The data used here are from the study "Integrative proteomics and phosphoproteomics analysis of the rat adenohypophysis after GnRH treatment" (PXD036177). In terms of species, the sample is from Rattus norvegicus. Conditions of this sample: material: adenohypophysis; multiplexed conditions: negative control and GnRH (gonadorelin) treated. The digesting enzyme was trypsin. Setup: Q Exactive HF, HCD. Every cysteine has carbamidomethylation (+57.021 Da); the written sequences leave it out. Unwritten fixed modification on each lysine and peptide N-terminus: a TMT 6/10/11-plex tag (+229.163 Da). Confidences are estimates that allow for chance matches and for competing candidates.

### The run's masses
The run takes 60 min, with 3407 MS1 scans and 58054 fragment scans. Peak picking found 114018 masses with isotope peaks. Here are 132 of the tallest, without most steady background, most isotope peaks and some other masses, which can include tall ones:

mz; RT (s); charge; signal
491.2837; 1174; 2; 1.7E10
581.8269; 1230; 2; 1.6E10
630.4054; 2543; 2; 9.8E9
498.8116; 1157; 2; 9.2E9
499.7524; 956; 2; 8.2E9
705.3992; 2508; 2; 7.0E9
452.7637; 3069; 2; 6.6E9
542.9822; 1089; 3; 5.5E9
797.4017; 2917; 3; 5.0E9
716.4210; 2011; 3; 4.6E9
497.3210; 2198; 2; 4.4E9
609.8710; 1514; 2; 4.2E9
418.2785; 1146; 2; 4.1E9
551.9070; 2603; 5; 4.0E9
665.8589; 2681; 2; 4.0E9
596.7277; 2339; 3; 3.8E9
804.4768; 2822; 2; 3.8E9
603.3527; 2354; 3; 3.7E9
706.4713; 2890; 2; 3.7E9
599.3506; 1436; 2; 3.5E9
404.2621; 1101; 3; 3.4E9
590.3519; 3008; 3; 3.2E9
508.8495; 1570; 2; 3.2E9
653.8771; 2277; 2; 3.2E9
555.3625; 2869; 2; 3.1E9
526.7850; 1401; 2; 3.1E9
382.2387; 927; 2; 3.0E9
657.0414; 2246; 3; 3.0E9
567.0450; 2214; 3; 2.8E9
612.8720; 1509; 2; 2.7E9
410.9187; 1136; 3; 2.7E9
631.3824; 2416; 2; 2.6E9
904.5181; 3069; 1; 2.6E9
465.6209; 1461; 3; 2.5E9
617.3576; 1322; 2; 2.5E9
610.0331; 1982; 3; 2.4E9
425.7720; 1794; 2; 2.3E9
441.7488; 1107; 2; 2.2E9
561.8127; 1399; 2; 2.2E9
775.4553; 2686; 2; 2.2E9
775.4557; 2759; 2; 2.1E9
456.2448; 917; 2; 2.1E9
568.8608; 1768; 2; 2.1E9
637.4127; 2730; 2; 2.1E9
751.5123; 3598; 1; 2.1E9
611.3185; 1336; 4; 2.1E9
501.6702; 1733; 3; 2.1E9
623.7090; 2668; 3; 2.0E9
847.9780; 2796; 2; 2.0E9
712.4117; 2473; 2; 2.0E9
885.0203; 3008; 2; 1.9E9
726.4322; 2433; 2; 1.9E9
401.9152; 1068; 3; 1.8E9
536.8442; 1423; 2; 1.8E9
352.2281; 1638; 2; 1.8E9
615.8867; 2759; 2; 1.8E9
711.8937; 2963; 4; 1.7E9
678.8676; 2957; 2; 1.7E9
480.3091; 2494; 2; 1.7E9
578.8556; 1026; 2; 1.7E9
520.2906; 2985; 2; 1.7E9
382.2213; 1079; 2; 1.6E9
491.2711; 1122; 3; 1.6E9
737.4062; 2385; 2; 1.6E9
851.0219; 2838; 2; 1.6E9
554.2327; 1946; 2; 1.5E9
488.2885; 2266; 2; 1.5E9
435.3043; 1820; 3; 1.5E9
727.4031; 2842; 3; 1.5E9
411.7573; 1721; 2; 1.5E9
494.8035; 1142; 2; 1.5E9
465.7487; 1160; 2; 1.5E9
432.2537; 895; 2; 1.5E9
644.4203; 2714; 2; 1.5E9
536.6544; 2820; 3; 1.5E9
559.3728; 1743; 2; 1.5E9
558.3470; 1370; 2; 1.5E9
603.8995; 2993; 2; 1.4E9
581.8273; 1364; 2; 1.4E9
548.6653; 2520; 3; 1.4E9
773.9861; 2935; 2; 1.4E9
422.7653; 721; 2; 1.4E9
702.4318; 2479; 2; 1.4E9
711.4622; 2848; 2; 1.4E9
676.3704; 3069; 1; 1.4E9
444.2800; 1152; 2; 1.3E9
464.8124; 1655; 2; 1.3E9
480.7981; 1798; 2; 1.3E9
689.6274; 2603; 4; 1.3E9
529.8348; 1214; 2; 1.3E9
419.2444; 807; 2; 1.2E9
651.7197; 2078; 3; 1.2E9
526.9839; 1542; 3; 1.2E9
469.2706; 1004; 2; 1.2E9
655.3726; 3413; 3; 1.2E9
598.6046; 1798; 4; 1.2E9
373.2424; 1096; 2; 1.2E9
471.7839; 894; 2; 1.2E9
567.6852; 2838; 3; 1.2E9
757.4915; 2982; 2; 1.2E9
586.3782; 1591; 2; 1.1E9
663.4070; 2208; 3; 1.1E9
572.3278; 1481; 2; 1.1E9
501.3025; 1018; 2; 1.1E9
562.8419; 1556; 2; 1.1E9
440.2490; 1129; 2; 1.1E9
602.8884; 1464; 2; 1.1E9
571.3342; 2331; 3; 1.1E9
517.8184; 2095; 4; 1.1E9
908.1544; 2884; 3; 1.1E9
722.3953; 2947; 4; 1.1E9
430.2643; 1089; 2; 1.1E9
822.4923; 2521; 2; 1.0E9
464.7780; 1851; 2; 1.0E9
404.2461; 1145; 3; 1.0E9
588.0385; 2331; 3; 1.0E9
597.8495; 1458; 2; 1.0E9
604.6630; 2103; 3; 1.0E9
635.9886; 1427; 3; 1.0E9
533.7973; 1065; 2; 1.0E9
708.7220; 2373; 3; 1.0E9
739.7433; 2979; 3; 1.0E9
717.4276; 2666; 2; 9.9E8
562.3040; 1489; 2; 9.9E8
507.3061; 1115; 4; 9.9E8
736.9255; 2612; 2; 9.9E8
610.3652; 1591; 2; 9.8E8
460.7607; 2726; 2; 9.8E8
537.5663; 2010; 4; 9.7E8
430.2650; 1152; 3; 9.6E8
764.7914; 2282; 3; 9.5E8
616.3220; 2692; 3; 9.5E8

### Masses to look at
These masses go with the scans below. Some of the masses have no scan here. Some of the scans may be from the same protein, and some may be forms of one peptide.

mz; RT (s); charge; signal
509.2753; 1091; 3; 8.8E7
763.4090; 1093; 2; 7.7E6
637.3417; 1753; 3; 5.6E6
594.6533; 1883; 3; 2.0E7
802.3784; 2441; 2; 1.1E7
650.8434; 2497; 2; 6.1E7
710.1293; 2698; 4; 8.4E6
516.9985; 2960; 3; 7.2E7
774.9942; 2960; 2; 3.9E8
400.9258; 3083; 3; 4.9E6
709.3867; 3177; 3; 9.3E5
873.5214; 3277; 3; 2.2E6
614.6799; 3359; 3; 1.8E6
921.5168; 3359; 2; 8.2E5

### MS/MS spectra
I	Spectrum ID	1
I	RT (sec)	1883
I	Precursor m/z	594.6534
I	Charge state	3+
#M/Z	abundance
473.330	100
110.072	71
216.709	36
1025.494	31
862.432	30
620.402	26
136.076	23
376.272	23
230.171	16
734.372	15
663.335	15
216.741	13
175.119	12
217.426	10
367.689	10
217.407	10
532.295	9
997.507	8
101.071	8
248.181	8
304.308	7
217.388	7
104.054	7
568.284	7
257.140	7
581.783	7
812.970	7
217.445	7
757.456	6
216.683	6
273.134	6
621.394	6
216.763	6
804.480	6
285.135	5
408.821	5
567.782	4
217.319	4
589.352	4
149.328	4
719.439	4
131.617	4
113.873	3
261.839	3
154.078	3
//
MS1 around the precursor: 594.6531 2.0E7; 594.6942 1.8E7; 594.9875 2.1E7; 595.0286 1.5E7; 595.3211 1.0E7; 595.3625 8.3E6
Match: SSQMAQYHFPK
Confidence: 0.99
Protein: Collagen alpha-1(XVIII) chain (Col18a1, A0A8I6GLR1)
Ions assigned: 376.27 is y1; 473.33 is y2; 620.40 is y3; 757.46 is y4; 532.30 is b3; 663.34 is b4; 734.37 is b5; 862.43 is b6; 1025.49 is b7; 581.78 is b8++; 997.51 is a7; 257.14 is int. HF-CO; 285.14 is int. HF; 101.07 is Q immonium; 104.05 is M immonium; 110.07 is H immonium; 136.08 is Y immonium; 230.17 is cleaved tag

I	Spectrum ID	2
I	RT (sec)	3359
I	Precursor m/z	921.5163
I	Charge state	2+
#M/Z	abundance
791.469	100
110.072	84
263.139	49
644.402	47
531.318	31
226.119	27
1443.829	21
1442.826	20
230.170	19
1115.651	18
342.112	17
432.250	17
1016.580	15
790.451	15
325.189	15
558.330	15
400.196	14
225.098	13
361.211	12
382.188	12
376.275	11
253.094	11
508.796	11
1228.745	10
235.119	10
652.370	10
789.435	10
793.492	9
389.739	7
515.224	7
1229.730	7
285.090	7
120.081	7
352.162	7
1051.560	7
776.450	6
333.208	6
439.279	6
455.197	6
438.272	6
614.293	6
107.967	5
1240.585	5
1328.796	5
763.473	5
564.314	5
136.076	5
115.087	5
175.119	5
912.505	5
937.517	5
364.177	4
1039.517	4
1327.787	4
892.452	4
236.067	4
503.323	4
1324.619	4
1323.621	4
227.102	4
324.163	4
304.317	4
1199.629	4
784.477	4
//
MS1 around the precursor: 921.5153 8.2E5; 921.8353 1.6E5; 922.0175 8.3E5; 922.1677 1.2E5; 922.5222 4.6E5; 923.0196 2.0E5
Match: MAVLFPQVIVDHPF
Confidence: 0.99
Protein: Neuroserpin (Serpini1, Q9JLD2)
Ions assigned: 263.14 is y2; 400.20 is y3; 515.22 is y4; 614.29 is y5; 1051.56 is y9; 361.21 is b1; 432.25 is b2; 531.32 is b3; 644.40 is b4; 791.47 is b5; 1016.58 is b7; 1115.65 is b8; 1228.75 is b9; 1442.83 is b11; 790.45 is b12++; 382.19 is y3-H2O; 503.32 is a3; 763.47 is a5; 912.51 is prec-H2O++; 225.10 is int. DH-CO; 226.12 is int. PQ; 235.12 is int. HP; 253.09 is int. DH; 325.19 is int. PQV; 352.16 is int. VDH; 438.27 is int. PQVI; 652.37 is int. PQVIVD; 110.07 is H immonium; 120.08 is F immonium; 230.17 is cleaved tag; 1443.83 is b11 iso1

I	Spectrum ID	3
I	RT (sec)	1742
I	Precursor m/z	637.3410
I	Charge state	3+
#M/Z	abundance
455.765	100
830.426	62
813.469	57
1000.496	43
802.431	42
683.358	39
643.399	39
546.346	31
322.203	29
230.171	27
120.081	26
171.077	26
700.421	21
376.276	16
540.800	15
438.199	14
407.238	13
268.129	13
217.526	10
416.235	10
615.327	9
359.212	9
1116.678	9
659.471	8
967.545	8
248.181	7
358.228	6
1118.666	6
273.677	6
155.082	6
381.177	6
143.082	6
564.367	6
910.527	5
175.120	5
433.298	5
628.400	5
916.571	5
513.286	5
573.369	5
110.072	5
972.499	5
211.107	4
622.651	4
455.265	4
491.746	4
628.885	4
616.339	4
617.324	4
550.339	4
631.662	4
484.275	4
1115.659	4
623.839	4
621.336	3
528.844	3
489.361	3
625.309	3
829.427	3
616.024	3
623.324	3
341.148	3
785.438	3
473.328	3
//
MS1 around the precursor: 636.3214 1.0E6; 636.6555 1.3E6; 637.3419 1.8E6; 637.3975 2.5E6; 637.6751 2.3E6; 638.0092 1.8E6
Match: EGPP(ox)GFP(ox)GPP(ox)GPP(ox)GK
Confidence: 0.75
Protein: Collagen alpha-1(XVIII) chain (Col18a1, A0A8I6GLR1), if the peptide is right
Ions assigned: 376.28 is y1; 433.30 is y2; 546.35 is y3; 273.68 is y3++; 643.40 is y4; 322.20 is y4++; 700.42 is y5; 813.47 is y6; 407.24 is y6++; 910.53 is y7; 455.77 is y7++; 967.55 is y8; 484.28 is y8++; 540.80 is y9++; 359.21 is b1; 416.24 is b2; 513.29 is b3; 683.36 is b5; 830.43 is b6; 1000.50 is b8; 802.43 is a6; 972.50 is a8; 631.66 is prec-NH3+++; 143.08 is int. P(ox)G-CO; 155.08 is int. GP; 171.08 is int. P(ox)G; 211.11 is int. PP(ox); 268.13 is int. GPP(ox); 381.18 is int. P(ox)GPP(ox); 438.20 is int. P(ox)GPP(ox)G; 120.08 is F immonium; 230.17 is cleaved tag

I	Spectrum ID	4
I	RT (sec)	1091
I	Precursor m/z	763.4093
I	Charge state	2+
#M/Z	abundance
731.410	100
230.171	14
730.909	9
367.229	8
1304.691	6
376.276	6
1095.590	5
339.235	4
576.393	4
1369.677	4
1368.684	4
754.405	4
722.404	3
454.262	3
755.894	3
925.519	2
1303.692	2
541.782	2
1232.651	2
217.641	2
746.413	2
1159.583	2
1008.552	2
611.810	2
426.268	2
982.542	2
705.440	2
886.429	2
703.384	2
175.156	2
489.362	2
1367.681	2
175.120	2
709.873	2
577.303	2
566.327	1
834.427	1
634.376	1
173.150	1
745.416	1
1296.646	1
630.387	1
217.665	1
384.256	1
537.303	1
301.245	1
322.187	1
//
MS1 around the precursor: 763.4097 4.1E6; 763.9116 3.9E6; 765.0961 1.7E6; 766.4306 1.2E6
Match: HSM(ox)GYESLK
Confidence: 0.99
Protein: Neuroserpin (Serpini1, Q9JLD2)
Ions assigned: 376.28 is y1; 489.36 is y2; 576.39 is y3; 705.44 is y4; 925.52 is y6; 1159.58 is y8; 367.23 is b1; 454.26 is b2; 1008.55 is y7-CH4SO; 1095.59 is y8-CH4SO; 886.43 is b6-CH4SO; 339.24 is a1; 426.27 is a2; 731.41 is prec-CH4SO++; 754.41 is prec-H2O++; 230.17 is cleaved tag

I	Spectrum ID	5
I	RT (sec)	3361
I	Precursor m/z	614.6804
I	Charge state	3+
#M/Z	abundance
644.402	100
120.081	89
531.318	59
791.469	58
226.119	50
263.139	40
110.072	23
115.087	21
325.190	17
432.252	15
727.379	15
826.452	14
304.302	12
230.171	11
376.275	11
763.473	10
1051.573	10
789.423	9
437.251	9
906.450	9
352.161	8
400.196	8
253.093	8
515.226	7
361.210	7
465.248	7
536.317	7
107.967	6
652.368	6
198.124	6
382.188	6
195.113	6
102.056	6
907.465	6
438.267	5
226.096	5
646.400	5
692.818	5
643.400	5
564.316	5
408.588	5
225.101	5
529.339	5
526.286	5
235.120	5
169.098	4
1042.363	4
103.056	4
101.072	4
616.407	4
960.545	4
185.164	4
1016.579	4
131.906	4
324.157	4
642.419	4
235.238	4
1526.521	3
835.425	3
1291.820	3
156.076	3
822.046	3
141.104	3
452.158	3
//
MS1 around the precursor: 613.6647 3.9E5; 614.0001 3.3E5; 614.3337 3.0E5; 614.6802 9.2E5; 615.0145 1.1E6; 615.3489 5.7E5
The same neutral mass as scan 2, at another charge and at about the same time. Recurring here: scan 2's b3, b4, b5, b7, y2, y3, y4 and y9.
Match: MAVLFPQVIVDHPF
Confidence: 0.99
Protein: Neuroserpin (Serpini1, Q9JLD2)
Ions assigned: 263.14 is y2; 400.20 is y3; 515.23 is y4; 727.38 is y6; 826.45 is y7; 1051.57 is y9; 526.29 is y9++; 361.21 is b1; 432.25 is b2; 531.32 is b3; 644.40 is b4; 791.47 is b5; 1016.58 is b7; 382.19 is y3-H2O; 616.41 is a4; 763.47 is a5; 198.12 is int. PQ-CO; 225.10 is int. DH-CO; 226.12 is int. PQ; 235.12 is int. HP; 253.09 is int. DH; 325.19 is int. PQV; 352.16 is int. VDH; 465.25 is int. IVDH; 652.37 is int. PQVIVD; 101.07 is Q immonium; 110.07 is H immonium; 120.08 is F immonium; 230.17 is cleaved tag

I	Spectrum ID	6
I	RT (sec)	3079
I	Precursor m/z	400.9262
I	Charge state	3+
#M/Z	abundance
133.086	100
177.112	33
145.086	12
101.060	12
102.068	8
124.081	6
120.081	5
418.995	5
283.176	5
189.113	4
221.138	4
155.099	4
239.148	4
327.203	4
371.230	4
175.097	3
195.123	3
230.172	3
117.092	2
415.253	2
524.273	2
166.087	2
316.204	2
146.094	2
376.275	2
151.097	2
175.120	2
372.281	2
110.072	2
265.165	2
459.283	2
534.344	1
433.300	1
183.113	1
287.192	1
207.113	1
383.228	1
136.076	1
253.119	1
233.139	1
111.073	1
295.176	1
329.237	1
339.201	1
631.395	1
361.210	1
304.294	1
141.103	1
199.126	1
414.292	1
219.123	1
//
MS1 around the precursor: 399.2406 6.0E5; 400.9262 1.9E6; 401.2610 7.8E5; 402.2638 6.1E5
Match: no confident match

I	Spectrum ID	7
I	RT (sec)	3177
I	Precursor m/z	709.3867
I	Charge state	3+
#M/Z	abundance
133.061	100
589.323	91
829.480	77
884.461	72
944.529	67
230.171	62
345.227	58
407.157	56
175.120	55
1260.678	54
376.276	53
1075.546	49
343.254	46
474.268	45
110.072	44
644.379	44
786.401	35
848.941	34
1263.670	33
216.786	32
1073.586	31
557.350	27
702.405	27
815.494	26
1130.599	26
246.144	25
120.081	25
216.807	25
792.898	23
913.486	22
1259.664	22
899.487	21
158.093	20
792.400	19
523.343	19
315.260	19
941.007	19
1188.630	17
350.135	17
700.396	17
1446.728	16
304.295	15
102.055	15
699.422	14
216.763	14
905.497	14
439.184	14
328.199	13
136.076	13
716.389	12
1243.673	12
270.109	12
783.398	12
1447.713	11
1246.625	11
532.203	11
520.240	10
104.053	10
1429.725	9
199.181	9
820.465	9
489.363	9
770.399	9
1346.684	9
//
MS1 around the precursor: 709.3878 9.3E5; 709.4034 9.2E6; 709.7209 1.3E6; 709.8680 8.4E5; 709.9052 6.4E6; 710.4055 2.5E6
Match: DLVSPGDFDAVTHLALIN
Confidence: 0.98
Protein: Neuroserpin (Serpini1, Q9JLD2)
Ions assigned: 133.06 is y1; 246.14 is y2; 557.35 is b3; 644.38 is b4; 913.49 is b7; 1246.63 is b10; 1446.73 is b12; 792.40 is b13++; 848.94 is b14++; 884.46 is b15++; 941.01 is b16++; 783.40 is b13-H2O++; 270.11 is int. PGD; 532.20 is int. PGDFD; 110.07 is H immonium; 120.08 is F immonium; 230.17 is cleaved tag; 792.90 is b13++ iso1

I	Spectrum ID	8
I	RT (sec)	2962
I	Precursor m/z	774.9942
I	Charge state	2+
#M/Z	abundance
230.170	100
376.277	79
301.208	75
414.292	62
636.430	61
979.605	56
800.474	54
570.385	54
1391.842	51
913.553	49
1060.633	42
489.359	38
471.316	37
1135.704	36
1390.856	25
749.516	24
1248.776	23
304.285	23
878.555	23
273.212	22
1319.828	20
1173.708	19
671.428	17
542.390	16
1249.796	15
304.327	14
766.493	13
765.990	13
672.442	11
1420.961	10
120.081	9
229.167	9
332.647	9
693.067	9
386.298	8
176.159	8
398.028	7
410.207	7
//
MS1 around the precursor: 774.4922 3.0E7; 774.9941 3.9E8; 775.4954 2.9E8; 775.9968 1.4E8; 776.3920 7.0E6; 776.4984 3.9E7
Match: ALGVTEIFIK
Confidence: 0.99
Protein: Neuroserpin (Serpini1, Q9JLD2)
Ions assigned: 376.28 is y1; 489.36 is y2; 636.43 is y3; 749.52 is y4; 878.56 is y5; 979.61 is y6; 1135.70 is y8; 1248.78 is y9; 301.21 is b1; 414.29 is b2; 471.32 is b3; 570.39 is b4; 671.43 is b5; 800.47 is b6; 913.55 is b7; 1060.63 is b8; 1173.71 is b9; 273.21 is a1; 386.30 is a2; 542.39 is a4; 765.99 is prec-H2O++; 120.08 is F immonium; 230.17 is cleaved tag; 766.49 is prec-H2O++ iso1

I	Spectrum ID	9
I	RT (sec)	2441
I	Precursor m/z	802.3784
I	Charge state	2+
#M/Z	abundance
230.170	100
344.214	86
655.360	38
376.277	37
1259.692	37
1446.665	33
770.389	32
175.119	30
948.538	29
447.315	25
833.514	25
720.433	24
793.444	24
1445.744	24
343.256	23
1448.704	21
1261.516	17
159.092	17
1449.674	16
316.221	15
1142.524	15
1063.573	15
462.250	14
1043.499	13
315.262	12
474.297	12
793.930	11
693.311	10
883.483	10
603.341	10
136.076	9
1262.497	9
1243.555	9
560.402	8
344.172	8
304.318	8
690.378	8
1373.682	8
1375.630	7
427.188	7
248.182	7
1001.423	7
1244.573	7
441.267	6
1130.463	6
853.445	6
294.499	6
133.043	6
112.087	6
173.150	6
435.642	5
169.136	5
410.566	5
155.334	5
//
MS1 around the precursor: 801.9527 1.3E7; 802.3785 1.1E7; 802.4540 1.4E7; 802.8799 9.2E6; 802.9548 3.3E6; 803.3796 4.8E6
Match: LMESYCETWR
Confidence: 0.99
Protein: Collagen alpha-1(XVIII) chain (Col18a1, A0A8I6GLR1)
Ions assigned: 175.12 is y1; 462.25 is y3; 1001.42 is y7; 1130.46 is y8; 1261.52 is y9; 343.26 is b1; 474.30 is b2; 603.34 is b3; 690.38 is b4; 853.45 is b5; 1142.52 is b7; 1243.56 is b8; 344.17 is y2-NH3; 315.26 is a1; 112.09 is R-NH3 immonium; 133.04 is C(cam) immonium; 136.08 is Y immonium; 159.09 is W immonium; 230.17 is cleaved tag

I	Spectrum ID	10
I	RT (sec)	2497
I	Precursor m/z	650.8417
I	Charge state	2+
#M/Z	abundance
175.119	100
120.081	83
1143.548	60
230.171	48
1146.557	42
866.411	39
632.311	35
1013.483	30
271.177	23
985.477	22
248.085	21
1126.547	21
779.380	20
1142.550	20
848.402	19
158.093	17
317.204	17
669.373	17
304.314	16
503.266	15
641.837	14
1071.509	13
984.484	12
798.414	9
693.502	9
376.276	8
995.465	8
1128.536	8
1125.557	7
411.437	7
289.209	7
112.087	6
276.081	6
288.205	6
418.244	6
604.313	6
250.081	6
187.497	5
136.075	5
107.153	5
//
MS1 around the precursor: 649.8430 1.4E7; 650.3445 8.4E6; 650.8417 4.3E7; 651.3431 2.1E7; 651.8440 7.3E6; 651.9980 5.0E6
Match: SGEEFSFLR
Confidence: 0.99
Protein: Neuroserpin (Serpini1, Q9JLD2)
Ions assigned: 175.12 is y1; 288.21 is y2; 669.37 is y5; 798.41 is y6; 984.48 is y8; 317.20 is b1; 503.27 is b3; 632.31 is b4; 779.38 is b5; 866.41 is b6; 1013.48 is b7; 1126.55 is b8; 158.09 is y1-NH3; 271.18 is y2-NH3; 418.24 is y3-NH3; 848.40 is b6-H2O; 995.47 is b7-H2O; 289.21 is a1; 604.31 is a4; 641.84 is prec-H2O++; 112.09 is R-NH3 immonium; 120.08 is F immonium; 230.17 is cleaved tag

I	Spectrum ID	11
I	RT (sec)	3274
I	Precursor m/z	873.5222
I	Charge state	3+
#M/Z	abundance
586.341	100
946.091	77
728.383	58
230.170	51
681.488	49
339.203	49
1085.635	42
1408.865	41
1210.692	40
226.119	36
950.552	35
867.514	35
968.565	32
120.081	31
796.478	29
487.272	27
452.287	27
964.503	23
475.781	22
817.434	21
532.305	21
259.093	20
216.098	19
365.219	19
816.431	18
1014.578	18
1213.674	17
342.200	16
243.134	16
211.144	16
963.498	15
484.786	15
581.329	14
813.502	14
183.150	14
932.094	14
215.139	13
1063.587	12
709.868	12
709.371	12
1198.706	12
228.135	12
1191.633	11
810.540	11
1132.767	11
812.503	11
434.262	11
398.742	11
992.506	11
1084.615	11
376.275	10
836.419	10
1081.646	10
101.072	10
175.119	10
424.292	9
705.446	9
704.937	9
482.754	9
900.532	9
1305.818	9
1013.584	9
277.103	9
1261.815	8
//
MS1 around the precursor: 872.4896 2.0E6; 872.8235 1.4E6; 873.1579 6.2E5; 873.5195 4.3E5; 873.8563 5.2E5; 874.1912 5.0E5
Match: QEVPLATLEPLLKPQLIEE
Confidence: 0.99
Protein: Neuroserpin (Serpini1, Q9JLD2)
Ions assigned: 277.10 is y2; 728.38 is y6; 1085.64 is y7; 1408.87 is y10; 704.94 is y10++; 487.27 is b2; 586.34 is b3; 796.48 is b5; 867.51 is b6; 968.57 is b7; 1081.65 is b8; 1210.69 is b9; 946.09 is b13++; 259.09 is y2-H2O; 950.55 is b7-H2O; 183.15 is int. PL-CO; 211.14 is int. PL; 215.14 is int. TL; 226.12 is int. PQ; 243.13 is int. LE; 339.20 is int. PQL; 452.29 is int. PQLI; 581.33 is int. PQLIE; 681.49 is int. PLLK; 101.07 is Q immonium; 230.17 is cleaved tag

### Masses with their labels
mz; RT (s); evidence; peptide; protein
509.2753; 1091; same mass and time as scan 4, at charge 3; HSM(ox)GYESLK; Serpini1
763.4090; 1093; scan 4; HSM(ox)GYESLK; Serpini1
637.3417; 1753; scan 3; EGPP(ox)GFP(ox)GPP(ox)GPP(ox)GK (uncertain); Col18a1, if the peptide is right
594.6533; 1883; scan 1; SSQMAQYHFPK; Col18a1
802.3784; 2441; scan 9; LMESYCETWR; Col18a1
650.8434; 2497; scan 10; SGEEFSFLR; Serpini1
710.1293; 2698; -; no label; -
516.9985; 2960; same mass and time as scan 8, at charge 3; ALGVTEIFIK; Serpini1
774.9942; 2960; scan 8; ALGVTEIFIK; Serpini1
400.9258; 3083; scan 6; no label; -
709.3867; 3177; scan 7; DLVSPGDFDAVTHLALIN; Serpini1
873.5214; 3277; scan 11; QEVPLATLEPLLKPQLIEE; Serpini1
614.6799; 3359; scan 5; MAVLFPQVIVDHPF; Serpini1
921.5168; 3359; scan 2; MAVLFPQVIVDHPF; Serpini1

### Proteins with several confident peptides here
- Scans 1 and 9: 2 peptides of Collagen alpha-1(XVIII) chain (Col18a1, A0A8I6GLR1). These scans cover residues 533-543 and 1731-1740 of its 1785 residues. Scan 3 may belong here too.
- Scans 2, 4, 5, 7, 8, 10 and 11: 6 peptides of Neuroserpin (Serpini1, Q9JLD2). These scans cover residues 74-91, 165-182, 260-278, 309-318 and 363-376 of its 410 residues.